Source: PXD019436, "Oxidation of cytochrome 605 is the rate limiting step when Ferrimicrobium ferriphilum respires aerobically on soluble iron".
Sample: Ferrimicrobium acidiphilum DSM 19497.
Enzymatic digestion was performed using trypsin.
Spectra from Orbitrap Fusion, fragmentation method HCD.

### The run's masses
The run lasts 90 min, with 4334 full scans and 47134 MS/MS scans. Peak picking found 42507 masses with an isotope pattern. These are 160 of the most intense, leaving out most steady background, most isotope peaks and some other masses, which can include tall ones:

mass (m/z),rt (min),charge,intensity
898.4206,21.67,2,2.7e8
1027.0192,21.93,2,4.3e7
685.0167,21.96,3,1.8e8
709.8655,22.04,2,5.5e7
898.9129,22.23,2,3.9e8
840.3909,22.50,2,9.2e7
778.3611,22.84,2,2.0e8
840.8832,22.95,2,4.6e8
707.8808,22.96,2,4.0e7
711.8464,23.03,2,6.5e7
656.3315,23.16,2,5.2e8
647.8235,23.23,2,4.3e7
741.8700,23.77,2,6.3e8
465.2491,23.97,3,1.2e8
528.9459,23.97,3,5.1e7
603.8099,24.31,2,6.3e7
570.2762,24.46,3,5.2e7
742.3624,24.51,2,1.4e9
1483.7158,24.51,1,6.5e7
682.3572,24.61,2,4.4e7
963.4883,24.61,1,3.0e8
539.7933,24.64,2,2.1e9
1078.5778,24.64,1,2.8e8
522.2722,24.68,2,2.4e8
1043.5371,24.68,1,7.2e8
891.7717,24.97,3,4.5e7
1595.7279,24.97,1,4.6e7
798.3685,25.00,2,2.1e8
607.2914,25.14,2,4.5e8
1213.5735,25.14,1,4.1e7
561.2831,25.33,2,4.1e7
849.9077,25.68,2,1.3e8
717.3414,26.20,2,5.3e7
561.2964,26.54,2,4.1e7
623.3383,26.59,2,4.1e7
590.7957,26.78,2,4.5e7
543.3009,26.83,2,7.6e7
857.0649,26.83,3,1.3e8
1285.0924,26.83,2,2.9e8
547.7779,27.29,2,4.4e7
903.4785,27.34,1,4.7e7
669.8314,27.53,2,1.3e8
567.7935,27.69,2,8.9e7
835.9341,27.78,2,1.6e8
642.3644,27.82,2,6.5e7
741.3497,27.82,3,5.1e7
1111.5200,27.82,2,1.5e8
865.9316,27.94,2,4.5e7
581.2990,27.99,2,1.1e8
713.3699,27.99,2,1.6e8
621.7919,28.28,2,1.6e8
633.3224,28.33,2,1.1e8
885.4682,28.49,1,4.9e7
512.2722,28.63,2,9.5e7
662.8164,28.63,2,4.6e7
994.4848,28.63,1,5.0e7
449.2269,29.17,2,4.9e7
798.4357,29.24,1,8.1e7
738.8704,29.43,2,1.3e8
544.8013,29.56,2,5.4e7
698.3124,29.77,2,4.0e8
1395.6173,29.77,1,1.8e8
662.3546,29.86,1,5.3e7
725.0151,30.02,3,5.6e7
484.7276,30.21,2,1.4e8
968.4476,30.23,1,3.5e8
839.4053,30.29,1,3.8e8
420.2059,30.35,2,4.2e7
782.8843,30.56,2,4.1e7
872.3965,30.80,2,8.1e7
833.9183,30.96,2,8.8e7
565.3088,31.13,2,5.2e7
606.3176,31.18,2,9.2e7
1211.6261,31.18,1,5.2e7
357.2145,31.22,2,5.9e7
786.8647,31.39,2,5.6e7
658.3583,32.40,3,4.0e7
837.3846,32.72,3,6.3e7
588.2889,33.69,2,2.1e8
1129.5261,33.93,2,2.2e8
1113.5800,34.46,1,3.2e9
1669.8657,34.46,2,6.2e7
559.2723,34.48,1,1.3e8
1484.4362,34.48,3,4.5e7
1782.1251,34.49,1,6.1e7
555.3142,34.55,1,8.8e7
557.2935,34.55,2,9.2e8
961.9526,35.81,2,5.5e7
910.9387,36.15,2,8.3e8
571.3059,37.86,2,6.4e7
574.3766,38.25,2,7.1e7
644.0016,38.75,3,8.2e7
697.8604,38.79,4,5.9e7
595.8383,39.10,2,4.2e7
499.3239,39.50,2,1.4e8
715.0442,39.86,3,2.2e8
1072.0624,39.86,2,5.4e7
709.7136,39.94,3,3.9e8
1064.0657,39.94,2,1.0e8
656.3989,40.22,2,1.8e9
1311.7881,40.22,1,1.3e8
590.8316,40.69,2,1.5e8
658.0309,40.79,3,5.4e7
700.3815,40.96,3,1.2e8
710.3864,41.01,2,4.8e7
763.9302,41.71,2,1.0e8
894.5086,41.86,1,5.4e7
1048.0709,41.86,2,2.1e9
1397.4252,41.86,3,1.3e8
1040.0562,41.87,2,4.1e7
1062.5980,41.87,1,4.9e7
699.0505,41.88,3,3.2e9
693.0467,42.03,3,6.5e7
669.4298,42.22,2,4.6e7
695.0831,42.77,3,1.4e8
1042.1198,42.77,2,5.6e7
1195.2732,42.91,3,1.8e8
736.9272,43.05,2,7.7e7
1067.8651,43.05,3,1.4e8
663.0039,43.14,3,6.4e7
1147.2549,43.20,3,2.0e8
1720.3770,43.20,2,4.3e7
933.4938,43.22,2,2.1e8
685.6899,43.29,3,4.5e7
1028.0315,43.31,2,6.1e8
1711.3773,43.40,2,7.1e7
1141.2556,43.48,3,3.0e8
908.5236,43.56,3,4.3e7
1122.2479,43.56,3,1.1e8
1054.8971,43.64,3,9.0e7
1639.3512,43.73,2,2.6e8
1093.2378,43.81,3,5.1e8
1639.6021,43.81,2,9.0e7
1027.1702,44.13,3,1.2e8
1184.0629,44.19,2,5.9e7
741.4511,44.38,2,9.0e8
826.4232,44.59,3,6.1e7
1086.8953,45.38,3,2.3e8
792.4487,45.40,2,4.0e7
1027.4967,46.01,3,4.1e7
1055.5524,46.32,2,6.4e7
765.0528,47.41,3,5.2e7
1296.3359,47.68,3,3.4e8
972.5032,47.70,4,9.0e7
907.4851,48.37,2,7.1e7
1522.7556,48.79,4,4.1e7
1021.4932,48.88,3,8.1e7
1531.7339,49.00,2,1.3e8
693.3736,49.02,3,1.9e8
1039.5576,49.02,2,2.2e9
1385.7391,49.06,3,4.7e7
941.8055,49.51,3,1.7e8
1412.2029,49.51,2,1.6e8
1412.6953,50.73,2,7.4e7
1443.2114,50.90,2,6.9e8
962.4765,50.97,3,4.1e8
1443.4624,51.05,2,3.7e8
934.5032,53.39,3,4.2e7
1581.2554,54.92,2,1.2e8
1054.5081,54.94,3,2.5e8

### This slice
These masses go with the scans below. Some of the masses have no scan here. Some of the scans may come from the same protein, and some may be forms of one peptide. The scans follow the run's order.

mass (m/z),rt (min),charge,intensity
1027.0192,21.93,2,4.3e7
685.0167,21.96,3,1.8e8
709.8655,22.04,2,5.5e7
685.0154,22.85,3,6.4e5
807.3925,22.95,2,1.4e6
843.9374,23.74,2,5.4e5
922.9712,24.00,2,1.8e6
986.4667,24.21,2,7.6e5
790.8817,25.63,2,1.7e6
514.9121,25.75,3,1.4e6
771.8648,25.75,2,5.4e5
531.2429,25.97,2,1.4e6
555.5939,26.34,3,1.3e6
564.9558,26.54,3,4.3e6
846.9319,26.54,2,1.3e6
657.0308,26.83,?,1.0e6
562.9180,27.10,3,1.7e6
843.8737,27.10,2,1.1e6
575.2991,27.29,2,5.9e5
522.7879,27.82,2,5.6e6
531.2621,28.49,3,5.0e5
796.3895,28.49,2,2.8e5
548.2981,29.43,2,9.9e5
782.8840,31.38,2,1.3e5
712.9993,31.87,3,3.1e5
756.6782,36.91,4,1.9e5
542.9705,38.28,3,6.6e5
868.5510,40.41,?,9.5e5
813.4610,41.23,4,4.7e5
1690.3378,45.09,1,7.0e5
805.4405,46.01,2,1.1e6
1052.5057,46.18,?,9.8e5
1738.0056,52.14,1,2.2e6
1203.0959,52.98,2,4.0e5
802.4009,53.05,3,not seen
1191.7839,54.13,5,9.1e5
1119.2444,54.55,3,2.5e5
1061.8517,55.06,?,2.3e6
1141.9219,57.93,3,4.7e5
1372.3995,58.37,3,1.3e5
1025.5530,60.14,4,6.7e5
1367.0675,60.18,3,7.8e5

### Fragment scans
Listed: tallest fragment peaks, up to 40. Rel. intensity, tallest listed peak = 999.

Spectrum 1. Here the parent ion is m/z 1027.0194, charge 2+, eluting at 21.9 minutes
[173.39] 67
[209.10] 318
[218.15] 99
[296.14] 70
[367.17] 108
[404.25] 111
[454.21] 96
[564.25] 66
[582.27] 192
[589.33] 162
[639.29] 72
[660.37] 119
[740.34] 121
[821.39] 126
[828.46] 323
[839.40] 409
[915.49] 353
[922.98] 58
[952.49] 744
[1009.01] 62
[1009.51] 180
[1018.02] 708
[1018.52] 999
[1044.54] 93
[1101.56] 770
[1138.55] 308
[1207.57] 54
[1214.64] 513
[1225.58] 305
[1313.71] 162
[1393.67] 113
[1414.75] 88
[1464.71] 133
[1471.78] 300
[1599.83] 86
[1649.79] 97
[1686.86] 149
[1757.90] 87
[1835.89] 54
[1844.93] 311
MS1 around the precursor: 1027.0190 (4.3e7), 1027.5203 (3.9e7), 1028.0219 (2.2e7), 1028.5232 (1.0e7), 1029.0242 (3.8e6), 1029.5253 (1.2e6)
Annotation:
218.15 y2+
404.25 y4+
589.33 y6+
660.37 y7+
828.46 y9+
915.49 y10+
1044.54 y11+
1101.56 y12+
1214.64 y13+
1313.71 y14+
1414.75 y15+
1471.78 y16+
1599.83 y17+
1686.86 y18+
1757.90 y19+
1844.93 y20+
922.98 y20++
209.10 b2+
296.14 b3+
367.17 b4+
454.21 b5+
582.27 b6+
639.29 b7+
740.34 b8+
839.40 b9+
952.49 b10+
1009.51 b11+
1138.55 b12+
1225.58 b13+
1393.67 b15+
1464.71 b16+
1649.79 b18+
1835.89 b20+
564.25 b6-H2O+
821.39 b9-H2O+
1207.57 b13-H2O+
1018.02 p-H2O++
1018.52 p-H2O++ 13C
Candidate: HASASQGTVIGESPAAGQSVAK - very high, 99%
Source protein: non-specific serine/threonine protein kinase (pknB1, A0A0D8FTE6)

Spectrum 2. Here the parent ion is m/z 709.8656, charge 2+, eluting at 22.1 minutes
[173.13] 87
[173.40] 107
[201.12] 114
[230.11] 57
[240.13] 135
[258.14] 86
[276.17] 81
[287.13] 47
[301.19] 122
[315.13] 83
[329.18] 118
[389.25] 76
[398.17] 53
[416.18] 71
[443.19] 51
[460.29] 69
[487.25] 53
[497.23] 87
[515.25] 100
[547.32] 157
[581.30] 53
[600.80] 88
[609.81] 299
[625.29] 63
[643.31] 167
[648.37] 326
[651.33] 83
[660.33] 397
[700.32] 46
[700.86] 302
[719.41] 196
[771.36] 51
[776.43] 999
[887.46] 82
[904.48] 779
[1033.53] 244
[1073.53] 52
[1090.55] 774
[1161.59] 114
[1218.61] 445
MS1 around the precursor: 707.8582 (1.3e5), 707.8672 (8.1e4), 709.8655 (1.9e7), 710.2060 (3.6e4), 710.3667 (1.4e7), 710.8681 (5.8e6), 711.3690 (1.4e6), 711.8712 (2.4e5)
Annotation:
276.17 y2+
389.25 y3+
460.29 y4+
547.32 y5+
648.37 y6+
719.41 y7+
776.43 y8+
904.48 y9+
1033.53 y10+
1090.55 y11+
1161.59 y12+
581.30 y12++
1218.61 y13+
609.81 y13++
660.33 y14++
201.12 b2+
258.14 b3+
329.18 b4+
515.25 b6+
643.31 b7+
700.32 b8+
771.36 b9+
887.46 y9-NH3+
1073.53 y11-NH3+
600.80 y13-H2O++
651.33 y14-H2O++
240.13 b3-H2O+
497.23 b6-H2O+
625.29 b7-H2O+
173.13 a2+
301.19 a4+
487.25 a6+
700.86 p-H2O++
230.11 TGA internal
287.13 TGAG internal
315.13 GEQ internal
Candidate: VTGAGEQGATSALTR - very high, 99%
Source protein: non-specific serine/threonine protein kinase (pknB1, A0A0D8FTE6)

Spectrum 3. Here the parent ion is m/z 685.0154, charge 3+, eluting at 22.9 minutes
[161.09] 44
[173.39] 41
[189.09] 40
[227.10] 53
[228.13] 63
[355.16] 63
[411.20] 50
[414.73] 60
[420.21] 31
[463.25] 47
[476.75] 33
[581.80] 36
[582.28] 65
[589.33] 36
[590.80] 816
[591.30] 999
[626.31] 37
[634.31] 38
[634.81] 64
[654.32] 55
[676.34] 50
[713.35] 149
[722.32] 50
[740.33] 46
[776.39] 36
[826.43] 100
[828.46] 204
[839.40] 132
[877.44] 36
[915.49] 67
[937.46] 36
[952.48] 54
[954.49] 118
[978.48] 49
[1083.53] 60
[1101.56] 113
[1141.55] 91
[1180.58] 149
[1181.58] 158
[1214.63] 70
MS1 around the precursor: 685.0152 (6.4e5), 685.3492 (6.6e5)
The same neutral mass as scan 1, at another charge. The peaks in common include that scan's b8+, b9+, b10+, y6+, y9+, y10+, y12+ and y13+.
Annotation:
589.33 y6+
828.46 y9+
414.73 y9++
915.49 y10+
1101.56 y12+
1214.63 y13+
740.33 b8+
839.40 b9+
420.21 b9++
952.48 b10+
476.75 b10++
1083.53 y12-H2O+
722.32 b8-H2O+
411.20 b9-H2O++
Candidate: HASASQGTVIGESPAAGQSVAK - high, 90%
Source protein: non-specific serine/threonine protein kinase (pknB1, A0A0D8FTE6)
Likely co-fragmented peptide: TSPEQLSYGTTGK (2+, m/z 684.84): b2+ 189.09, y5+ 463.25, y6+ 626.31, y7+ 713.35, y8+ 826.43, y9+ 954.49, y11+ 1180.58

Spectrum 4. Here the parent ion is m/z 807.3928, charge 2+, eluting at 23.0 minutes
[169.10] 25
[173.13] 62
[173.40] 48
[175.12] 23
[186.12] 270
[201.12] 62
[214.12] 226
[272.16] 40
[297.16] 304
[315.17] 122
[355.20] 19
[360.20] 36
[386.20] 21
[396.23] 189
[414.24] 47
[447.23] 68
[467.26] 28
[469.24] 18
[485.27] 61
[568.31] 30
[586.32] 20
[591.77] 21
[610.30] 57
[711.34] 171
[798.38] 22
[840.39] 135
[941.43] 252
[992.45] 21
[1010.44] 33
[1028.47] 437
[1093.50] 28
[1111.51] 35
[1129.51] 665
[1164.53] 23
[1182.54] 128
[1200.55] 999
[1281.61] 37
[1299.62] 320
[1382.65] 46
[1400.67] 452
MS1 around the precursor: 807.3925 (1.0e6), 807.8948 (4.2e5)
Annotation:
175.12 y1+
360.20 y3+
447.23 y4+
610.30 y5+
711.34 y6+
840.39 y7+
941.43 y8+
1028.47 y9+
1129.51 y10+
1200.55 y11+
1299.62 y12+
1400.67 y13+
214.12 b2+
315.17 b3+
414.24 b4+
485.27 b5+
586.32 b6+
1111.51 y10-H2O+
1182.54 y11-H2O+
591.77 y11-H2O++
1281.61 y12-H2O+
1382.65 y13-H2O+
297.16 b3-H2O+
396.23 b4-H2O+
467.26 b5-H2O+
568.31 b6-H2O+
186.12 a2+
798.38 p-H2O++
173.13 VT-CO internal
201.12 VT internal
272.16 TVA internal
Candidate: NVTVATSTETYSGQR - very high, 99%
Source protein: Protoporphyrinogen oxidase (hemY, A0A0D8FXA6)

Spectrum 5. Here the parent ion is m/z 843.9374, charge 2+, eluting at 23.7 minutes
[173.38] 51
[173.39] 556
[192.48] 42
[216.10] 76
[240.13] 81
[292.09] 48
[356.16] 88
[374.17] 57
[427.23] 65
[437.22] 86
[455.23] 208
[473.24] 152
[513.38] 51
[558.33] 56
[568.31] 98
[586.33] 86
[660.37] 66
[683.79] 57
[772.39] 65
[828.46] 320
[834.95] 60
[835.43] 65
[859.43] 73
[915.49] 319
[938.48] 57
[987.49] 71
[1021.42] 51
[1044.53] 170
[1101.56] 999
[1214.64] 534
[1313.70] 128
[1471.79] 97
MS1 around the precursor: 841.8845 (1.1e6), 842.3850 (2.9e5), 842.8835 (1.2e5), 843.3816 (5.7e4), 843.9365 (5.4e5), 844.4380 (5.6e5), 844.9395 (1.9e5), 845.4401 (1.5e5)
Against scan 1, this peptide measures about 366.16 Da lighter. The peaks in common include scan 1's y7+, y9+, y10+, y11+, y12+, y13+, y14+ and y16+. Moved by the same mass: scan 1's b6+ to 216.10 (b2+ here), b8+ to 374.17 (b4+ here), b9+ to 473.24 (b5+ here), b10+ to 586.33 (b6+ here), b12+ to 772.39 (b8+ here).
Annotation:
660.37 y7+
828.46 y9+
915.49 y10+
1044.53 y11+
1101.56 y12+
1214.64 y13+
1313.70 y14+
1471.79 y16+
216.10 b2+
374.17 b4+
473.24 b5+
586.33 b6+
772.39 b8+
859.43 b9+
356.16 b4-H2O+
455.23 b5-H2O+
568.31 b6-H2O+
938.48 b10-H2O+
558.33 a6+
835.43 p-NH3++
Candidate: SQGTVIGESPAAGQSVAK - high, 90%
Source protein: non-specific serine/threonine protein kinase (pknB1, A0A0D8FTE6)

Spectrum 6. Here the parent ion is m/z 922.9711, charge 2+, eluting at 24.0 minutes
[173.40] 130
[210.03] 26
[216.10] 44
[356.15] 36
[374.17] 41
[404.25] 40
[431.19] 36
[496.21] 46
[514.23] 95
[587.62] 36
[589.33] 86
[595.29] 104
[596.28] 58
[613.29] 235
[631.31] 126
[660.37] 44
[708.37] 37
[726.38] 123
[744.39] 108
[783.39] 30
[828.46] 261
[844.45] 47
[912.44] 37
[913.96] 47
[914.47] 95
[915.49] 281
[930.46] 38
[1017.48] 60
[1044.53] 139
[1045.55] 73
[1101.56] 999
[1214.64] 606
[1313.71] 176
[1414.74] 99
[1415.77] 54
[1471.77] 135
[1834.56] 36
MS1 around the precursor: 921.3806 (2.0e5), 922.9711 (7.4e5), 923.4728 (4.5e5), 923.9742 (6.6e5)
Compared with scan 5, the neutral mass is about 158.07 Da heavier. The peaks in common include that scan's y7+, y9+, y10+, y11+, y12+, y13+, y14+ and y16+. Moved by the same mass: that scan's b2+ to 374.17 (b4+ here), b5+ to 631.31 (b7+ here), b6+ to 744.39 (b8+ here), b8+ to 930.46 (b10+ here), b9+ to 1017.48 (b11+ here).
Annotation:
404.25 y4+
589.33 y6+
660.37 y7+
828.46 y9+
915.49 y10+
1044.53 y11+
1101.56 y12+
1214.64 y13+
1313.71 y14+
1414.74 y15+
1471.77 y16+
374.17 b4+
431.19 b5+
631.31 b7+
744.39 b8+
930.46 b10+
1017.48 b11+
356.15 b4-H2O+
514.23 b6-H2O+
613.29 b7-H2O+
726.38 b8-H2O+
783.39 b9-H2O+
912.44 b10-H2O+
913.96 p-H2O++
914.47 p-NH3++
216.10 SQ internal
Candidate: SASQGTVIGESPAAGQSVAK - very high, 99%
Source protein: non-specific serine/threonine protein kinase (pknB1, A0A0D8FTE6)

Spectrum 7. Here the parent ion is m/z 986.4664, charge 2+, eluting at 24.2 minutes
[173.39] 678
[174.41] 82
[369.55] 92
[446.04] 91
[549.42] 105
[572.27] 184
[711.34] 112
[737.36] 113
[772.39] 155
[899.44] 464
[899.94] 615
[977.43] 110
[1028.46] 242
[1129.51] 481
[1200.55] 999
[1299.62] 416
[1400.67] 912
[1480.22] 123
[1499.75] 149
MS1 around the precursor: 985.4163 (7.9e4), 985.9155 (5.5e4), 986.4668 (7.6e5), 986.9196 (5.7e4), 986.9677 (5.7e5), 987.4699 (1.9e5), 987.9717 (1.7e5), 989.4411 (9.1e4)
Against scan 4, this peptide measures about 358.15 Da heavier. The peaks in common include that scan's y6+, y9+, y10+, y11+, y12+ and y13+. Shifted by that mass: that scan's b2+ to 572.27 (b6+ here), b4+ to 772.39 (b8+ here).
Annotation:
711.34 y6+
1028.46 y9+
1129.51 y10+
1200.55 y11+
1299.62 y12+
1400.67 y13+
1499.75 y14+
899.44 y17++
572.27 b6+
772.39 b8+
899.94 y17++ 13C
Candidate: SSPSNVTVATSTETYSGQR - high, 90%
Source protein: Protoporphyrinogen oxidase (hemY, A0A0D8FXA6)

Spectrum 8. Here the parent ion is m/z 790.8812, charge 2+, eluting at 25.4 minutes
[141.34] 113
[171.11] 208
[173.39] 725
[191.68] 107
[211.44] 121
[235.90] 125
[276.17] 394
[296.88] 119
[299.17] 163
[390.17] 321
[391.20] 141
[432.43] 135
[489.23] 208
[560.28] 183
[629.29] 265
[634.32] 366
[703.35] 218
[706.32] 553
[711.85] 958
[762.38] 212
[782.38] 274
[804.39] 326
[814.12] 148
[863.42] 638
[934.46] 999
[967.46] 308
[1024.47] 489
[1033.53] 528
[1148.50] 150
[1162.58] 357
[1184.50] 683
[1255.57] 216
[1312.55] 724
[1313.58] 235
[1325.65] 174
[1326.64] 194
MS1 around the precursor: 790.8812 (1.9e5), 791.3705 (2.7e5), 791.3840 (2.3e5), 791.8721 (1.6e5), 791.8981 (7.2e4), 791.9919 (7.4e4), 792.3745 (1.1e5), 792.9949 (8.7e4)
Annotation:
276.17 y2+
391.20 y3+
634.32 y6+
762.38 y7+
863.42 y8+
934.46 y9+
1033.53 y10+
1162.58 y11+
1325.65 y12+
711.85 y13++
560.28 y5-NH3+
703.35 y13-NH3++
629.29 b6-H2O+
782.38 p-NH3++
171.11 VA internal
390.17 PYE internal
489.23 PYEV internal
Candidate: GTPYEVATQGSVN[Deamidated]TR - very high, 99%
Source protein: 3-isopropylmalate dehydrogenase (leuB, A0A0D8FWL2)

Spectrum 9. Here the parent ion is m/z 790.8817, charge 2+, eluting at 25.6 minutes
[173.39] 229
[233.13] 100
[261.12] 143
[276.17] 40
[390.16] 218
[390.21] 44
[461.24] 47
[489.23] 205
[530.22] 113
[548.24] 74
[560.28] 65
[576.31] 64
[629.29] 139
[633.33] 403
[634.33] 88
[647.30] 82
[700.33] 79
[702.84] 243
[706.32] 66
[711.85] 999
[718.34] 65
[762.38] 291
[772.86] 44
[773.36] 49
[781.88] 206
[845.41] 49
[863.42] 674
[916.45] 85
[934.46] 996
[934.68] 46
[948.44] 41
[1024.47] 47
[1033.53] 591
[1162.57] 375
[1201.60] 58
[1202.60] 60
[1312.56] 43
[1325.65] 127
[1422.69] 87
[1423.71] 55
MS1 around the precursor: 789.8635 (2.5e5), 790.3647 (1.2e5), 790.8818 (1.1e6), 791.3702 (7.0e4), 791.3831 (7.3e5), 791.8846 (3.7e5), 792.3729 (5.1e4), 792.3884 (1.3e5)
The same precursor as scan 8 and at about the same time. A modification may sit on another residue here, which would move the fragments between the two sites. Recurring here: scan 8's y2+, y7+, y8+, y9+, y10+, y11+ and y13++.
Annotation:
276.17 y2+
390.21 y3+
576.31 y5+
633.33 y6+
762.38 y7+
863.42 y8+
934.46 y9+
1033.53 y10+
1162.57 y11+
1422.69 y13+
711.85 y13++
548.24 b5+
647.30 b6+
718.34 b7+
845.41 y8-H2O+
916.45 y9-H2O+
702.84 y13-H2O++
530.22 b5-H2O+
629.29 b6-H2O+
700.33 b7-H2O+
781.88 p-H2O++
233.13 PY-CO internal
261.12 PY internal
390.16 PYE internal
489.23 PYEV internal
560.28 PYEVA internal
Candidate: GTPYEVATQ[Deamidated]GSVNTR - very high, 99%
Source protein: 3-isopropylmalate dehydrogenase (leuB, A0A0D8FWL2)

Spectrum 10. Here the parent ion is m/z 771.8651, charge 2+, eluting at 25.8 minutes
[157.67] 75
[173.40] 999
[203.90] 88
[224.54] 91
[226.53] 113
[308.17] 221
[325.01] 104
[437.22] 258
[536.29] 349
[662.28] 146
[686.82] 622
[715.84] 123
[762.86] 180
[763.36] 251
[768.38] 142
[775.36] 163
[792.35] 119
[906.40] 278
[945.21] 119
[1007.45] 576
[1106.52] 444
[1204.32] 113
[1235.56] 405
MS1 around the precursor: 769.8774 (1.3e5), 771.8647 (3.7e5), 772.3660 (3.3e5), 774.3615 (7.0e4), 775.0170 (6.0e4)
Annotation:
662.28 y5+
775.36 y6+
906.40 y7+
1007.45 y8+
1106.52 y9+
1235.56 y10+
686.82 y11++
308.17 b3+
437.22 b4+
536.29 b5+
768.38 b7+
762.86 p-H2O++
763.36 p-NH3++
Candidate: LGHEVTMLEQDDR - very high, 99%
Source protein: Protoporphyrinogen oxidase (hemY, A0A0D8FXA6)

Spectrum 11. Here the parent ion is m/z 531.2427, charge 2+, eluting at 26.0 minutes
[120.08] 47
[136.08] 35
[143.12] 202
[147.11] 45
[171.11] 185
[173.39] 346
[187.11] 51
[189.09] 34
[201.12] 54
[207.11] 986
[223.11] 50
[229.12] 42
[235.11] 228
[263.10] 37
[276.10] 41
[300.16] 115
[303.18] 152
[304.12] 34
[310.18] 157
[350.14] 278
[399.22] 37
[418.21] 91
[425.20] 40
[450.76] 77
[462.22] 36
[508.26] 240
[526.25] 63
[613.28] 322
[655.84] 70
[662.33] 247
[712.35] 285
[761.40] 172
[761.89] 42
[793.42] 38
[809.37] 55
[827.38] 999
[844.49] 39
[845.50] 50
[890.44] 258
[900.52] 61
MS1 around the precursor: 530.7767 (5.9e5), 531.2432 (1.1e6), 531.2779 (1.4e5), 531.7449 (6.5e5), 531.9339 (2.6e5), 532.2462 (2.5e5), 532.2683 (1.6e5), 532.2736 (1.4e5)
Annotation:
147.11 y1+
310.18 y2+
425.20 y3+
526.25 y4+
613.28 y5+
712.35 y6+
827.38 y7+
235.11 b2+
350.14 b3+
809.37 y7-H2O+
207.11 a2+
187.11 VS internal
189.09 ST internal
263.10 FN[Deamidated] internal
304.12 STN[Deamidated] internal
120.08 imm(F)
136.08 imm(Y)
Candidate: SFN[Deamidated]VSTN[Deamidated]YK - very high, 99%
Source protein: non-specific serine/threonine protein kinase (pknB1, A0A0D8FTE6)

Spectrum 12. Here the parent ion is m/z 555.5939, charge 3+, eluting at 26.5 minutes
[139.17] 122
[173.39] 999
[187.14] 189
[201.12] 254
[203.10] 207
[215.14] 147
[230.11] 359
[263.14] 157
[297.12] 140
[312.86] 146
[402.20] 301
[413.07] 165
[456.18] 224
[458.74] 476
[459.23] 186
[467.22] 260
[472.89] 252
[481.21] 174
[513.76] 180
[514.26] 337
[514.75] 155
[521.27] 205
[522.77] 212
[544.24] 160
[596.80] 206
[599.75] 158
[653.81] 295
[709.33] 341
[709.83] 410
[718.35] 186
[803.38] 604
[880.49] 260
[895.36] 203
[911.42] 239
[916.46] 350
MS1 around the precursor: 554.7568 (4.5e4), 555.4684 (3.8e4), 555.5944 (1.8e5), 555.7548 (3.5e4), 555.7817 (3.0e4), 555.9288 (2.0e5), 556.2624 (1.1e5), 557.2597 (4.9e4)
Annotation:
467.22 y3+
803.38 y7+
402.20 y7++
916.46 y8+
458.74 y8++
522.77 y9++
653.81 y11++
513.76 y9-H2O++
514.26 y9-NH3++
709.33 y12-NH3++
456.18 b4-H2O+
203.10 a2+
230.11 TQ internal
709.83 y12-NH3++ 13C
Candidate: ETQDFQLGAAHYER - high, 90%
Source protein: 3-isopropylmalate dehydrogenase (leuB, A0A0D8FWL2)

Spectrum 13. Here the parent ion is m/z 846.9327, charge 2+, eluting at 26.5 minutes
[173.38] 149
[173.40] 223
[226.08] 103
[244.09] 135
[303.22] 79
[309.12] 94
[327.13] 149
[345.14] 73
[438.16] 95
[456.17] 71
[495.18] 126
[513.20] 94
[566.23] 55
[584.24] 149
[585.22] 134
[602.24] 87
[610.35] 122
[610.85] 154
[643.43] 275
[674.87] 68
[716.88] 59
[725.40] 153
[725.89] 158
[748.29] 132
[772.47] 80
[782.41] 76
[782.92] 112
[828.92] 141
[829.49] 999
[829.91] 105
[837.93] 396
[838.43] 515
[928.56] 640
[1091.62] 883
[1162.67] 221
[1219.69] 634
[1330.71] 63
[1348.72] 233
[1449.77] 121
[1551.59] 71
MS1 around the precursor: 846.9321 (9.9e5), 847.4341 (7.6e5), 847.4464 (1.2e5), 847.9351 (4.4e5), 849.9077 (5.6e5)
Annotation:
303.22 y2+
643.43 y6+
772.47 y7+
829.49 y8+
928.56 y9+
1091.62 y10+
1162.67 y11+
1219.69 y12+
610.35 y12++
1348.72 y13+
674.87 y13++
1449.77 y14+
725.40 y14++
782.41 y15++
244.09 b2+
345.14 b3+
602.24 b6+
1330.71 y13-H2O+
716.88 y14-NH3++
226.08 b2-H2O+
327.13 b3-H2O+
456.17 b4-H2O+
513.20 b5-H2O+
584.24 b6-H2O+
585.22 b6-NH3+
748.29 b7-NH3+
837.93 p-H2O++
838.43 p-NH3++
610.85 y12++ 13C
782.92 y15++ 13C
Candidate: ENTEGAYVGEGGLLRK - very high, 99%
Source protein: 3-isopropylmalate dehydrogenase (leuB, A0A0D8FWL2)

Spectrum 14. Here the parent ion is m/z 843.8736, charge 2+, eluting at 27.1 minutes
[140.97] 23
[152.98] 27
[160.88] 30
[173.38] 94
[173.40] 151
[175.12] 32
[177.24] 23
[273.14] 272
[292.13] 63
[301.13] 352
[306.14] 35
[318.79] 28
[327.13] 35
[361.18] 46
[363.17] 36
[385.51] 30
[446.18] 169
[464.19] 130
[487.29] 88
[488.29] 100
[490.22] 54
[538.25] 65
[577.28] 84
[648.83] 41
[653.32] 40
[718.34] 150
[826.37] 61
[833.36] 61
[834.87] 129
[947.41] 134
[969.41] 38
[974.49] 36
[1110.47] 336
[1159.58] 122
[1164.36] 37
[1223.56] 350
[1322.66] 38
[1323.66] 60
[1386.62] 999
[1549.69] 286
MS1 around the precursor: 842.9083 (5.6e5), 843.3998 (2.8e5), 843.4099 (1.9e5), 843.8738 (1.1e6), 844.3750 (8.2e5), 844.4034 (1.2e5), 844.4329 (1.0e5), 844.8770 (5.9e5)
Annotation:
175.12 y1+
361.18 y3+
490.22 y4+
718.34 y6+
833.36 y7+
947.41 y8+
1110.47 y9+
1223.56 y10+
1386.62 y11+
1549.69 y12+
301.13 b2+
464.19 b3+
577.28 b4+
969.41 b7+
446.18 b3-H2O+
273.14 a2+
834.87 p-H2O++
327.13 YY internal
Candidate: HYYLYNDVEEGER - very high, 99%
Source protein: DUF262 domain-containing protein (FEAC_28740, A0A0D8FQI6)

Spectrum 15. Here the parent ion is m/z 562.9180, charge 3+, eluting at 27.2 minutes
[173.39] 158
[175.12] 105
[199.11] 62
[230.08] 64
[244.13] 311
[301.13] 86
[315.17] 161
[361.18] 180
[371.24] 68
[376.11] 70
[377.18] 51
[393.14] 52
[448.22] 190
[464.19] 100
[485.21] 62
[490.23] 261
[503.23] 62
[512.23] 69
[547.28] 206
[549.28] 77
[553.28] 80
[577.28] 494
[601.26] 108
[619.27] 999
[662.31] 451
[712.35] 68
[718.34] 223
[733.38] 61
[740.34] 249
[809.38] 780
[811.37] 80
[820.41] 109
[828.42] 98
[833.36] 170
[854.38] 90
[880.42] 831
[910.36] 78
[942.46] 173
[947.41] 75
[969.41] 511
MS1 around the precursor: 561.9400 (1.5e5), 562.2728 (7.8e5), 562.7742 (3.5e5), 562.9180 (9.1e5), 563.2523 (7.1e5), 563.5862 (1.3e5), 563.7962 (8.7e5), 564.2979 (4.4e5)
The same neutral mass as scan 14, in a different charge state and at about the same time. Shared peaks include that scan's b4+, b7+, y1+, y3+, y4+, y6+, y7+ and y8+.
Annotation:
175.12 y1+
361.18 y3+
490.23 y4+
619.27 y5+
718.34 y6+
833.36 y7+
947.41 y8+
301.13 b2+
464.19 b3+
577.28 b4+
740.34 b5+
854.38 b6+
969.41 b7+
485.21 b7++
601.26 y5-H2O+
549.28 a4+
712.35 a5+
230.08 ND internal
393.14 YND internal
Candidate: HYYLYNDVEEGER - very high, 99%
Source protein: DUF262 domain-containing protein (FEAC_28740, A0A0D8FQI6)
Likely co-fragmented peptide: SGVAFDVASDR (2+, m/z 562.27): b3+ 244.13, b4+ 315.17, y3+ 377.18, y4+ 448.22, y5+ 547.28, y6+ 662.31, y7+ 809.38, y8+ 880.42

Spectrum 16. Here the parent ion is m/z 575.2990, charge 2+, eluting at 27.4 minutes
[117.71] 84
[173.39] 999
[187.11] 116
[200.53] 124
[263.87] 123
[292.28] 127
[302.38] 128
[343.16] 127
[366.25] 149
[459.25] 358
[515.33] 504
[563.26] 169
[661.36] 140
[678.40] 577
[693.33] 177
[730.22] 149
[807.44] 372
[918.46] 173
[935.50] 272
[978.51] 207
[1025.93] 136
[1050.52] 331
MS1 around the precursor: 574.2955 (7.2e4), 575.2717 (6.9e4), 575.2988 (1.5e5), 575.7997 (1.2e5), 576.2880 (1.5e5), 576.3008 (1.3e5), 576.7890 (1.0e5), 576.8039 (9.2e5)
Annotation:
515.33 y5+
678.40 y6+
807.44 y7+
935.50 y8+
1050.52 y9+
343.16 b3+
661.36 y6-NH3+
918.46 y8-NH3+
459.25 y8-H2O++
187.11 a2+
Candidate: VDQEYGGIIR - very high, 99%
Source protein: Putative propionyl-CoA carboxylase beta chain 5 (accD52, A0A0D8FUH9)

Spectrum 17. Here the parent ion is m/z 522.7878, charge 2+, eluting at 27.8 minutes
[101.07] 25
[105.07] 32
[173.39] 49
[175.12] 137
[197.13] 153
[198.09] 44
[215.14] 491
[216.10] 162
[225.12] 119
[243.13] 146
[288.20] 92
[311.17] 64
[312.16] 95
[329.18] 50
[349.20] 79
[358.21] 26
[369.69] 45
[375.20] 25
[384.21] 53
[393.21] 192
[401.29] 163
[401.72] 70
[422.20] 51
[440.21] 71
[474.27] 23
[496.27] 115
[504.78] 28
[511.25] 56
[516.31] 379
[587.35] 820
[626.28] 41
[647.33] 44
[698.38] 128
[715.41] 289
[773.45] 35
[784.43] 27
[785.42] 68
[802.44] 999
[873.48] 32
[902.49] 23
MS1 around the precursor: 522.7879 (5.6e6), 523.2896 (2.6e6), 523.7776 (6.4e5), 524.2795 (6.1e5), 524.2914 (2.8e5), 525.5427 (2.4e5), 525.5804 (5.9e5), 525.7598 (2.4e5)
Annotation:
175.12 y1+
288.20 y2+
401.29 y3+
516.31 y4+
587.35 y5+
715.41 y6+
358.21 y6++
802.44 y7+
401.72 y7++
243.13 b2+
698.38 y6-NH3+
349.20 y6-H2O++
784.43 y7-H2O+
785.42 y7-NH3+
393.21 y7-NH3++
225.12 b2-H2O+
312.16 b3-H2O+
440.21 b4-H2O+
511.25 b5-H2O+
626.28 b6-H2O+
215.14 a2+
198.09 SQ-H2O internal
216.10 SQ internal
311.17 LSQ-H2O internal
329.18 LSQ internal
101.07 imm(Q)
Candidate: ELSQADLIR - very high, 99%
Source protein: DUF262 domain-containing protein (FEAC_28740, A0A0D8FQI6)

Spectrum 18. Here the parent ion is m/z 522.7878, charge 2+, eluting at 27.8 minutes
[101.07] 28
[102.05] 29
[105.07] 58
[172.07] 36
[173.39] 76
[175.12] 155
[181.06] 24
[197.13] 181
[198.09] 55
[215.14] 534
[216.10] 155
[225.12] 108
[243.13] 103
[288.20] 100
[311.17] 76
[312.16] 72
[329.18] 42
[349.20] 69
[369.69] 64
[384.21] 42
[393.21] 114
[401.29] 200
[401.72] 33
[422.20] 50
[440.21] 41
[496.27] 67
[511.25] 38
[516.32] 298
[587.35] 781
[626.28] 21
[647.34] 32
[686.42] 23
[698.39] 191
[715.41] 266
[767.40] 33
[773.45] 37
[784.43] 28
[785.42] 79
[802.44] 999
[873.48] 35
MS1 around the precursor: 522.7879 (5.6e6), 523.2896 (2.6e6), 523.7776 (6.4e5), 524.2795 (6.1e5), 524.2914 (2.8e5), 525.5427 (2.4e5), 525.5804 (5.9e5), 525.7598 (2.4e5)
The same precursor as scan 17 and at about the same time. Shared peaks include scan 17's y1+, y2+, y3+, y4+, y5+, y6+, y7+ and y7++.
Annotation:
175.12 y1+
288.20 y2+
401.29 y3+
516.32 y4+
587.35 y5+
715.41 y6+
802.44 y7+
401.72 y7++
243.13 b2+
698.39 y6-NH3+
349.20 y6-H2O++
784.43 y7-H2O+
785.42 y7-NH3+
393.21 y7-NH3++
225.12 b2-H2O+
312.16 b3-H2O+
440.21 b4-H2O+
511.25 b5-H2O+
626.28 b6-H2O+
102.05 a1+
215.14 a2+
198.09 SQ-H2O internal
216.10 SQ internal
311.17 LSQ-H2O internal
329.18 LSQ internal
101.07 imm(Q)
Candidate: ELSQADLIR - very high, 99%
Source protein: DUF262 domain-containing protein (FEAC_28740, A0A0D8FQI6)

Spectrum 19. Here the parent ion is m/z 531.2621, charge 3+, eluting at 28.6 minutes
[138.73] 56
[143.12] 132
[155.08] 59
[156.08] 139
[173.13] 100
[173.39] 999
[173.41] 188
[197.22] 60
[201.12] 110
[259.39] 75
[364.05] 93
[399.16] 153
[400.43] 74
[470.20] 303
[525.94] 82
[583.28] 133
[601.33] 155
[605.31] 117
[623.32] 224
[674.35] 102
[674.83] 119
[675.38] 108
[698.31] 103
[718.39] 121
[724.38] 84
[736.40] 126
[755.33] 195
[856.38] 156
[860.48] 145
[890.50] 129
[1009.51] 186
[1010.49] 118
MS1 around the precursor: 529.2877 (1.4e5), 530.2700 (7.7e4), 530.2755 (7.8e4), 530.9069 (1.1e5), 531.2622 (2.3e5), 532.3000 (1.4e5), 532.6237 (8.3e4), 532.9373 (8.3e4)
Annotation:
156.08 y1+
399.16 y3+
470.20 y4+
583.28 y5+
698.31 y6+
755.33 y7+
856.38 y8+
623.32 b6+
736.40 b7+
1009.51 b10+
605.31 b6-H2O+
718.39 b7-H2O+
143.12 a2+
Candidate: GIVHDTITGDLANEH - very high, 99%
Source protein: Pyridoxamine 5'-phosphate oxidase (FEAC_01970, A0A0D8FYC2)

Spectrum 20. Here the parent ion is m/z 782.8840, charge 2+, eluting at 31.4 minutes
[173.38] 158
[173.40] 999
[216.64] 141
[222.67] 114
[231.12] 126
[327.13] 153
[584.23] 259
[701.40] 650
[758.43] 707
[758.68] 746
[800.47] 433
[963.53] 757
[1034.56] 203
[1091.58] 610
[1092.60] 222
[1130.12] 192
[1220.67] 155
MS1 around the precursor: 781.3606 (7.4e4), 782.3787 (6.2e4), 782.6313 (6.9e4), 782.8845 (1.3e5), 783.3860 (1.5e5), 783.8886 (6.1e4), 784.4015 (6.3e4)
Compared with scan 13, the neutral mass is about 128.10 Da lighter. Moved by the same mass: scan 13's y8+ to 701.40 (y7+ here), y9+ to 800.47 (y8+ here), y10+ to 963.53 (y9+ here), y11+ to 1034.56 (y10+ here), y12+ to 1091.58 (y11+ here).
Annotation:
701.40 y7+
800.47 y8+
963.53 y9+
1034.56 y10+
1091.58 y11+
327.13 b3-H2O+
584.23 b6-H2O+
Candidate: ENTEGAYVGEGGLLR - high, 90%
Source protein: 3-isopropylmalate dehydrogenase (leuB, A0A0D8FWL2)

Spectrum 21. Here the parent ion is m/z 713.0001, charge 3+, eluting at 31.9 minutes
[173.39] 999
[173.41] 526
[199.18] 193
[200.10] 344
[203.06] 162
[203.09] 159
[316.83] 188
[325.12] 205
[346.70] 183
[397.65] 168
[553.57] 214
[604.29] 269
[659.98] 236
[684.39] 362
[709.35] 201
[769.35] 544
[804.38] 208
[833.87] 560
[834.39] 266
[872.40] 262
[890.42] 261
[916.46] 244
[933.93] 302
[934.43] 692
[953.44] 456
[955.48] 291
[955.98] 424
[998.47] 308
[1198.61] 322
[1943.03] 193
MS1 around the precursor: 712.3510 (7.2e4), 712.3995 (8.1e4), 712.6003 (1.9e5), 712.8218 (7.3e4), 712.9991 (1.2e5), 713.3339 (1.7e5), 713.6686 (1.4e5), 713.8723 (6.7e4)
Annotation:
604.29 y4+
916.46 y8+
769.35 y13++
833.87 y14++
890.42 y15++
933.93 y16++
200.10 b3+
Candidate: AAGASLETQ[Deamidated]DFQ[Deamidated]LGAAHYER - high, 85% or anything else - very low, 15%
Source protein: 3-isopropylmalate dehydrogenase (leuB, A0A0D8FWL2)

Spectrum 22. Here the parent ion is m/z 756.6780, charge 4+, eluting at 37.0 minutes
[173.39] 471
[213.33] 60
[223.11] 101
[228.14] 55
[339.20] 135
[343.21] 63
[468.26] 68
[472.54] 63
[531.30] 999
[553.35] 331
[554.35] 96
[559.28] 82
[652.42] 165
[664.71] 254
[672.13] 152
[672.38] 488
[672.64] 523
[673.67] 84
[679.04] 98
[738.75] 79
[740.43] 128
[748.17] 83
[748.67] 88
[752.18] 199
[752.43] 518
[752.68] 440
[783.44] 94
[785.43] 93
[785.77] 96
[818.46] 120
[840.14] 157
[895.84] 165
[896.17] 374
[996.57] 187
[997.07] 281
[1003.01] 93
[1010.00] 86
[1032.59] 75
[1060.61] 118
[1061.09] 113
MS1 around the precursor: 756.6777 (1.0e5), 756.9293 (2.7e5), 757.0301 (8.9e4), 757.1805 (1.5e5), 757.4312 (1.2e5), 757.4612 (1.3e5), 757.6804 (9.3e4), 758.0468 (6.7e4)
Annotation:
343.21 y3+
553.35 y5+
652.42 y6+
996.57 y18++
664.71 y18+++
1060.61 y20++
895.84 y26+++
672.13 y26++++
339.20 b3+
1032.59 b11+
752.18 p-H2O++++
752.43 p-NH3++++
752.68 p-NH3++++ 13C
896.17 y26+++ 13C
997.07 y18++ 13C
Candidate: QPIPAGLNLGAPTQVHQALTNHLVPLPAR - low, 60% or anything else - low, 40%
Source protein: Protoporphyrinogen oxidase (hemY, A0A0D8FXA6), if the peptide is right

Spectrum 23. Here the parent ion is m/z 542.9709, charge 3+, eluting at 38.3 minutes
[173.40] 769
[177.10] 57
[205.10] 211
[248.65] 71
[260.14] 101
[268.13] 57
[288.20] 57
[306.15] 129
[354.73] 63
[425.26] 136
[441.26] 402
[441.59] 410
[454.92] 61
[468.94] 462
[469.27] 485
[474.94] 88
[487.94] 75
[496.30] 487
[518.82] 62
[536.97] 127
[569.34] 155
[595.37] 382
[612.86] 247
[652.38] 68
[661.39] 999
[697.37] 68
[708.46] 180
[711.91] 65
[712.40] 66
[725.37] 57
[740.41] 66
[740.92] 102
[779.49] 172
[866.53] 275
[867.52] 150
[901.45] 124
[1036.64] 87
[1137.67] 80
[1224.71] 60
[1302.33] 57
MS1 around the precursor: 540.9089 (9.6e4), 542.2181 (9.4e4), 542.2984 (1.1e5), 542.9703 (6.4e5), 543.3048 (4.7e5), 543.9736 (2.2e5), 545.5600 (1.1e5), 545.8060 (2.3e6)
Annotation:
288.20 y2+
425.26 y3+
496.30 y4+
248.65 y4++
595.37 y5+
708.46 y6+
354.73 y6++
779.49 y7+
866.53 y8+
1036.64 y10+
518.82 y10++
1137.67 y11+
569.34 y11++
1224.71 y12+
612.86 y12++
661.39 y13++
441.26 y13+++
711.91 y14++
474.94 y14+++
205.10 b2+
306.15 b3+
652.38 y13-H2O++
901.45 b10-H2O+
177.10 a2+
536.97 p-H2O+++
441.59 y13+++ 13C
Candidate: FGTPSTGLSALVAHLR - very high, 99%
Source protein: Protoporphyrinogen oxidase (hemY, A0A0D8FXA6)

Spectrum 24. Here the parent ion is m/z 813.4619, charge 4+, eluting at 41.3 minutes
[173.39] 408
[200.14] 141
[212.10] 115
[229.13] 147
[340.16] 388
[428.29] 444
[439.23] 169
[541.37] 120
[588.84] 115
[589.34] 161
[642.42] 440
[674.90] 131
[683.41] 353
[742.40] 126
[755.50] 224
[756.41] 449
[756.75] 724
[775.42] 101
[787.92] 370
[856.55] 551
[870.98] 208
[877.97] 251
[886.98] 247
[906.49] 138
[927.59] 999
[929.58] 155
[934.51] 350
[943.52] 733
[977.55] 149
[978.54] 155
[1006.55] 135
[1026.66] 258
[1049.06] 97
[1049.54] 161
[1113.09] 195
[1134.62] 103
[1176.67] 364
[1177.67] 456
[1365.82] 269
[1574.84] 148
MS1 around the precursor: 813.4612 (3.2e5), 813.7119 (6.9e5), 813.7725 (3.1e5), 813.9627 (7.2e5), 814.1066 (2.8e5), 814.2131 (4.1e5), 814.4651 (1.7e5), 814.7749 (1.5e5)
Annotation:
428.29 y4+
541.37 y5+
642.42 y6+
755.50 y7+
856.55 y8+
927.59 y9+
1026.66 y10+
1365.82 y13+
683.41 y13++
200.14 b2+
1177.67 b11+
589.34 b11++
1574.84 b14+
787.92 b14++
886.98 b16++
943.52 b17++
1049.06 b19++
1113.09 b20++
742.40 b20+++
775.42 b21+++
674.90 y13-NH3++
877.97 b16-H2O++
934.51 b17-H2O++
212.10 NP internal
340.16 TTH internal
439.23 PNQV internal
Candidate: AKPITN[Deamidated]TTHLVPWNPTLPNQVATITIPALK - low, 40% or AKPITNTTHLVPWN[Deamidated]PTLPNQVATITIPALK - low, 40% or anything else - very low, 20%
The site of the modification is ambiguous.
Source protein: Sortase family protein (FEAC_09310, A0A0D8FWC8), if the peptide is right

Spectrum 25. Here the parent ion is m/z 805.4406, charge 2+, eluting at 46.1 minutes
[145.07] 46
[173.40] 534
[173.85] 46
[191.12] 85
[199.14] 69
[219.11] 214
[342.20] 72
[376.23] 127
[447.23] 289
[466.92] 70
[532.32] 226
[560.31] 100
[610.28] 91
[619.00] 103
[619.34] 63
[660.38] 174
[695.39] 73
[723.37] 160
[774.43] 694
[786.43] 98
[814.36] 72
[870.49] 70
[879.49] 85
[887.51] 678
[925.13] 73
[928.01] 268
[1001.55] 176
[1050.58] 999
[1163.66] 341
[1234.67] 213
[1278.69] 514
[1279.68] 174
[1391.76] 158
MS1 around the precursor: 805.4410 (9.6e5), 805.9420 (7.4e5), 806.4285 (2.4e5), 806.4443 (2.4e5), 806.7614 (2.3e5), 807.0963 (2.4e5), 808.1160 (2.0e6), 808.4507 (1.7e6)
Annotation:
376.23 y3+
532.32 y4+
660.38 y5+
774.43 y6+
887.51 y7+
1050.58 y8+
1163.66 y9+
1278.69 y10+
1391.76 y11+
219.11 b2+
447.23 b4+
560.31 b5+
723.37 b6+
1234.67 b10+
870.49 y7-NH3+
191.12 a2+
342.20 LDL internal
Candidate: FALDLYINQRPFL - very high, 99%
Source protein: 3-isopropylmalate dehydrogenase (leuB, A0A0D8FWL2)

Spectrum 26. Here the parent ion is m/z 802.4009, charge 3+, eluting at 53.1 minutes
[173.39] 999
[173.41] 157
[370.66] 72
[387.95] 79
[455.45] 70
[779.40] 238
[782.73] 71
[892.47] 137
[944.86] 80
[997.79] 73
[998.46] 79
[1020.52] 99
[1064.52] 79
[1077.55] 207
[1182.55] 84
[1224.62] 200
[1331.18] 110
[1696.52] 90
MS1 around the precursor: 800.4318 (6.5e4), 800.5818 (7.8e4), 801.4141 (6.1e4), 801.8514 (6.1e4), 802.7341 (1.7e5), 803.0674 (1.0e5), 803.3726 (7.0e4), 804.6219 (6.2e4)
Annotation:
892.47 y8+
1020.52 y10+
1077.55 y11+
1224.62 y12+
Candidate: VC[Carbamidomethyl]LFAQDFTVFGGALGEVFAEK - low, 60% or anything else - low, 40%
Source protein: Putative propionyl-CoA carboxylase beta chain 5 (accD52, A0A0D8FUH9), if the peptide is right

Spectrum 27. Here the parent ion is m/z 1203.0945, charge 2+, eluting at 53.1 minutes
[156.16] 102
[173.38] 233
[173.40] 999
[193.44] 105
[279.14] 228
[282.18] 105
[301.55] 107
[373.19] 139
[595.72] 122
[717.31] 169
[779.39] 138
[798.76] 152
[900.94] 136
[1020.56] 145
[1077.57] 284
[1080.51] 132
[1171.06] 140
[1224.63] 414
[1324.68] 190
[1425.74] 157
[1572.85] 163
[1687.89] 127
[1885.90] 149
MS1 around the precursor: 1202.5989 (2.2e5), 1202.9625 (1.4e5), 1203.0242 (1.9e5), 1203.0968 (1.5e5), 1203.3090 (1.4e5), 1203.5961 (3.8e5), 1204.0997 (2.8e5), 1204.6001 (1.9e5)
Annotation:
779.39 y7+
1077.57 y11+
1224.63 y12+
1885.90 y18+
373.19 b3+
Candidate: VC[Carbamidomethyl]LFAQDFTVFGGALGEVFAEK - low, 60% or anything else - low, 40%
Source protein: Putative propionyl-CoA carboxylase beta chain 5 (accD52, A0A0D8FUH9), if the peptide is right

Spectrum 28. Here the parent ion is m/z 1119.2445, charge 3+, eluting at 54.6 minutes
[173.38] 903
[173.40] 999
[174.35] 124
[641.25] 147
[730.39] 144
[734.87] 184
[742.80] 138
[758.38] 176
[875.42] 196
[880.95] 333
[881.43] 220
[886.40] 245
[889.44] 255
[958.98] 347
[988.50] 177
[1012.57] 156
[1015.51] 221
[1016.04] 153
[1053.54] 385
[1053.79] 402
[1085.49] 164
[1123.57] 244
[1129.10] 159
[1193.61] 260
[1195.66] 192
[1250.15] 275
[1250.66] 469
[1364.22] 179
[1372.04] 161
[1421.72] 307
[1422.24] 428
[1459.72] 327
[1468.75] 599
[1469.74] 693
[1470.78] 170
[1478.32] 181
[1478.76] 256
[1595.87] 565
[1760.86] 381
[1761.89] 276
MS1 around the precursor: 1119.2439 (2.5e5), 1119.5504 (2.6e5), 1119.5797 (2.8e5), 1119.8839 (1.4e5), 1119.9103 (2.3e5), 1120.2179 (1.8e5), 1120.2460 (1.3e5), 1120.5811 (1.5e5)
Annotation:
875.42 y8+
988.50 y9+
1459.72 y14+
1760.86 y17+
880.95 y17++
958.98 y18++
1015.51 y19++
1129.10 y21++
1193.61 y22++
1250.15 y23++
1364.22 y25++
1421.72 y26++
1595.87 b14+
1469.74 y27-NH3++
Candidate: ASIELDEVIENILRPGFPAMTALGLEQSADR - high, 90%
Source protein: ATP-binding protein (FEAC_20570, A0A0D8FSE7)

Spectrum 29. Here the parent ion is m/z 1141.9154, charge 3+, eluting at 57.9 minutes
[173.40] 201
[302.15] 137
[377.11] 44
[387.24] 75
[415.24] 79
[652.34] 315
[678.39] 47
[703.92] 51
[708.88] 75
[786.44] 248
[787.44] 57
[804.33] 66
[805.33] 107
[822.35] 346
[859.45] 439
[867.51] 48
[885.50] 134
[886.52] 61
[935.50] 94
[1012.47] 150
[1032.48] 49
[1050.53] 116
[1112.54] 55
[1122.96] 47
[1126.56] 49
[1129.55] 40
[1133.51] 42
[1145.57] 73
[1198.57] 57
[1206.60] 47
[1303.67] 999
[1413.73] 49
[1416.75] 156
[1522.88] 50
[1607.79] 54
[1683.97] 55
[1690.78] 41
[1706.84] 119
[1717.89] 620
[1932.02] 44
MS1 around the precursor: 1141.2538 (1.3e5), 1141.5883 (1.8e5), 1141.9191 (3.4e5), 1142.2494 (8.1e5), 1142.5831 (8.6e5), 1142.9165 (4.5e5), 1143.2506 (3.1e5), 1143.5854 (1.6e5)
Against scan 16, the neutral mass is about 2274.14 Da heavier. The peaks in common include that scan's y6+, y8+ and y9+.
Annotation:
678.39 y6+
935.50 y8+
1050.53 y9+
1206.60 y11+
1303.67 y12+
652.34 y12++
1416.75 y13+
708.88 y13++
1717.89 y16+
859.45 y16++
377.11 b3+
822.35 b7+
1032.48 b9+
1145.57 b10+
1607.79 b14+
1706.84 b15+
804.33 b7-H2O+
805.33 b7-NH3+
302.15 PGF internal
415.24 PGFL internal
Candidate: TC[Carbamidomethyl]DAFNIPILTFVDVPGFLPGVDQEYGGIIR - high, 90%
Source protein: Putative propionyl-CoA carboxylase beta chain 5 (accD52, A0A0D8FUH9)

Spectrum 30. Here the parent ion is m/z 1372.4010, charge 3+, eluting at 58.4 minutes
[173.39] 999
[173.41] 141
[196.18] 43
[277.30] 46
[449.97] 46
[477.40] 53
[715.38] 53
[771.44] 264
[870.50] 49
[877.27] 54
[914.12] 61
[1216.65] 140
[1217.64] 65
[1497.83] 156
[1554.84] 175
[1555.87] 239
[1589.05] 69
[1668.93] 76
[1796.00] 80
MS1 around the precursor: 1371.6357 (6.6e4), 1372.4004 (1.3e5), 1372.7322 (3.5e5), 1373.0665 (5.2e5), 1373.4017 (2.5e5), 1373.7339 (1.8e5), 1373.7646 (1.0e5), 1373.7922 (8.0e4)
Annotation:
771.44 y7+
870.50 y8+
1216.65 y12+
1497.83 y15+
1554.84 y16+
1796.00 y19+
Candidate: TAEVLKDETLAELM[Oxidation]SFDAILLGAIGPAIGSTTVPSGILER - low, 60% or anything else - low, 40%
Source protein: 3-isopropylmalate dehydrogenase (leuB, A0A0D8FWL2), if the peptide is right

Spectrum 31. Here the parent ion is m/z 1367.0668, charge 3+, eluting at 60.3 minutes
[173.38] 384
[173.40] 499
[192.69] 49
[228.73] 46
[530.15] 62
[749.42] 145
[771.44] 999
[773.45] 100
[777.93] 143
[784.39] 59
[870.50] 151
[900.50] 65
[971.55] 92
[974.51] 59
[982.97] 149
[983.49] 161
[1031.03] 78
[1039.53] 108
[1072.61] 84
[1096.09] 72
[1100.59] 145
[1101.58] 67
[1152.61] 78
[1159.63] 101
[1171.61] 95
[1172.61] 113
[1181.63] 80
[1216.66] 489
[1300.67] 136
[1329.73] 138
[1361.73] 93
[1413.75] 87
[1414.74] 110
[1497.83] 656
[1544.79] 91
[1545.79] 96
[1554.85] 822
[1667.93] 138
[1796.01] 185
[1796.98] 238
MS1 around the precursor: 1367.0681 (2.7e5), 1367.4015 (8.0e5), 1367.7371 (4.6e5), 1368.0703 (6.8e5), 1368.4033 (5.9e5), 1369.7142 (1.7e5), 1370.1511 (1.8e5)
Annotation:
771.44 y7+
870.50 y8+
971.55 y9+
1072.61 y10+
1159.63 y11+
1216.66 y12+
1329.73 y13+
1497.83 y15+
749.42 y15++
1554.85 y16+
777.93 y16++
1667.93 y17+
1796.01 y19+
1100.59 b10+
1171.61 b11+
1300.67 b12+
1413.75 b13+
1544.79 b14+
982.97 b18++
1039.53 b19++
1152.61 b21++
1172.61 b22-NH3++
1414.74 b13+ 13C
1545.79 b14+ 13C
Candidate: TAEVLKDETLAELMSFDAILLGAIGPAIGSTTVPSGILER - high, 90%
Source protein: 3-isopropylmalate dehydrogenase (leuB, A0A0D8FWL2)

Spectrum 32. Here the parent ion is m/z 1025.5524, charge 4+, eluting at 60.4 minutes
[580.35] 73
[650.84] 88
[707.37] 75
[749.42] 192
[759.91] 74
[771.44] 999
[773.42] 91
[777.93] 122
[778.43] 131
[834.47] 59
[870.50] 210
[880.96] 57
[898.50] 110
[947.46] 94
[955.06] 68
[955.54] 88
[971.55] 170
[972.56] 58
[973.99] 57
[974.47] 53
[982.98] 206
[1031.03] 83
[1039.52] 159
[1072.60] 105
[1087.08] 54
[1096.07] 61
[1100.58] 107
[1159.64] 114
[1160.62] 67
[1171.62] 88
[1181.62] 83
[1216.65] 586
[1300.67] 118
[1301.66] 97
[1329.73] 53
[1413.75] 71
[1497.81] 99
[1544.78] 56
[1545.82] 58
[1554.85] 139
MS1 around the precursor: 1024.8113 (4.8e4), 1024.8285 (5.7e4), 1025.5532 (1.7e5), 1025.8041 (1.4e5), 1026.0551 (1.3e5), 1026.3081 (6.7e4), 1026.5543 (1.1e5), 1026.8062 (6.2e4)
Same neutral mass as scan 31, in a different charge state and at about the same time. Shared peaks include that scan's y10+, y11+, y12+, y13+, y15+, y15++, y16+ and y16++.
Annotation:
771.44 y7+
870.50 y8+
971.55 y9+
1072.60 y10+
1159.64 y11+
1216.65 y12+
1329.73 y13+
1497.81 y15+
749.42 y15++
1554.85 y16+
777.93 y16++
834.47 y17++
898.50 y19++
1100.58 b10+
1171.62 b11+
1300.67 b12+
650.84 b12++
1413.75 b13+
707.37 b13++
1544.78 b14+
947.46 b17++
982.98 b18++
1039.52 b19++
1096.07 b20++
974.47 b18-NH3++
1087.08 b20-H2O++
778.43 y16++ 13C
Candidate: TAEVLKDETLAELMSFDAILLGAIGPAIGSTTVPSGILER - very high, 99%
Source protein: 3-isopropylmalate dehydrogenase (leuB, A0A0D8FWL2)

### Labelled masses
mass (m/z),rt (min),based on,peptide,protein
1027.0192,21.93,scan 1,HASASQGTVIGESPAAGQSVAK,pknB1
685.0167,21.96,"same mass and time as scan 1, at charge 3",HASASQGTVIGESPAAGQSVAK,pknB1
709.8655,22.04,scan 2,VTGAGEQGATSALTR,pknB1
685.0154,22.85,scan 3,HASASQGTVIGESPAAGQSVAK,pknB1
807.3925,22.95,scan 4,NVTVATSTETYSGQR,hemY
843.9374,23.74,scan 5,SQGTVIGESPAAGQSVAK,pknB1
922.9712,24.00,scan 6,SASQGTVIGESPAAGQSVAK,pknB1
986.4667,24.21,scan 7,SSPSNVTVATSTETYSGQR,hemY
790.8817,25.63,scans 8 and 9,GTPYEVATQ[Deamidated]GSVNTR,leuB
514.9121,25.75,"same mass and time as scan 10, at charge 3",LGHEVTMLEQDDR,hemY
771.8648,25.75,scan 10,LGHEVTMLEQDDR,hemY
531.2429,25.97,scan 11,SFN[Deamidated]VSTN[Deamidated]YK,pknB1
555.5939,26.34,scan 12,ETQDFQLGAAHYER,leuB
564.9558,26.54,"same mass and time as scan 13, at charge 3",ENTEGAYVGEGGLLRK,leuB
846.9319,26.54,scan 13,ENTEGAYVGEGGLLRK,leuB
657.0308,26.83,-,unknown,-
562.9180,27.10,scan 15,HYYLYNDVEEGER,DUF262 domain-containing protein (A0A0D8FQI6)
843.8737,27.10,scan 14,HYYLYNDVEEGER,DUF262 domain-containing protein (A0A0D8FQI6)
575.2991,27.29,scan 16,VDQEYGGIIR,accD52
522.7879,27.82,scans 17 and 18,ELSQADLIR,DUF262 domain-containing protein (A0A0D8FQI6)
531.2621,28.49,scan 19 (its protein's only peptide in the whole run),GIVHDTITGDLANEH,Pyridoxamine 5'-phosphate oxidase (A0A0D8FYC2) (rests on one peptide)
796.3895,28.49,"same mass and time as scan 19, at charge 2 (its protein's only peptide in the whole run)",GIVHDTITGDLANEH,Pyridoxamine 5'-phosphate oxidase (A0A0D8FYC2) (rests on one peptide)
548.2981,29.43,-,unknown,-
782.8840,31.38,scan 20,ENTEGAYVGEGGLLR,leuB
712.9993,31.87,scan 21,AAGASLETQ[Deamidated]DFQ[Deamidated]LGAAHYER,leuB
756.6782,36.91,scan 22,QPIPAGLNLGAPTQVHQALTNHLVPLPAR (uncertain),"hemY, if the peptide is right"
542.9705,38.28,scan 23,FGTPSTGLSALVAHLR,hemY
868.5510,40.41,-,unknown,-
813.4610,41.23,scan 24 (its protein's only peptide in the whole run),AKPITN[Deamidated]TTHLVPWNPTLPNQVATITIPALK (only a guess),"Sortase family protein (A0A0D8FWC8), if the peptide is right (rests on one peptide)"
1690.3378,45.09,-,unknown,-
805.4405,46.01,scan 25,FALDLYINQRPFL,leuB
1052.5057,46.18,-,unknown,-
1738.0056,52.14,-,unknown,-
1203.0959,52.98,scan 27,VC[Carbamidomethyl]LFAQDFTVFGGALGEVFAEK (uncertain),"accD52, if the peptide is right"
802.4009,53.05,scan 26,VC[Carbamidomethyl]LFAQDFTVFGGALGEVFAEK (uncertain),"accD52, if the peptide is right"
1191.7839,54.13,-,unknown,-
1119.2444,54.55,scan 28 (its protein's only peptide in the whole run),ASIELDEVIENILRPGFPAMTALGLEQSADR,ATP-binding protein (A0A0D8FSE7) (rests on one peptide)
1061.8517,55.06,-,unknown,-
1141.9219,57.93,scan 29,TC[Carbamidomethyl]DAFNIPILTFVDVPGFLPGVDQEYGGIIR,accD52
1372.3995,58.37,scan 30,TAEVLKDETLAELM[Oxidation]SFDAILLGAIGPAIGSTTVPSGILER (uncertain),"leuB, if the peptide is right"
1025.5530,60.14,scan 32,TAEVLKDETLAELMSFDAILLGAIGPAIGSTTVPSGILER,leuB
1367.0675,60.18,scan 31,TAEVLKDETLAELMSFDAILLGAIGPAIGSTTVPSGILER,leuB

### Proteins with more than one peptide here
- Scans 1, 2, 3, 5, 6 and 11: 5 peptides of non-specific serine/threonine protein kinase (pknB1, A0A0D8FTE6). These scans cover residues 378-392 and 460-490 of its 660 residues.
- Scans 4, 7, 10 and 23: 4 peptides of Protoporphyrinogen oxidase (hemY, A0A0D8FXA6). These scans cover residues 22-34, 198-213 and 235-253 of its 442 residues. Scan 22 may belong here too.
- Scans 8, 9, 12, 13, 20, 21, 25, 31 and 32: 7 peptides of 3-isopropylmalate dehydrogenase (leuB, A0A0D8FWL2). These scans cover residues 27-86, 94-106 and 126-156 of its 339 residues. Scan 30 may belong here too.
- Scans 14, 15, 17 and 18: 2 peptides of DUF262 domain-containing protein (FEAC_28740, A0A0D8FQI6). These scans cover residues 113-125 and 210-218 of its 709 residues.
- Scans 16 and 29: 2 peptides of Putative propionyl-CoA carboxylase beta chain 5 (accD52, A0A0D8FUH9). These scans cover residues 347-377 of its 514 residues. Scans 26 and 27 may belong here too.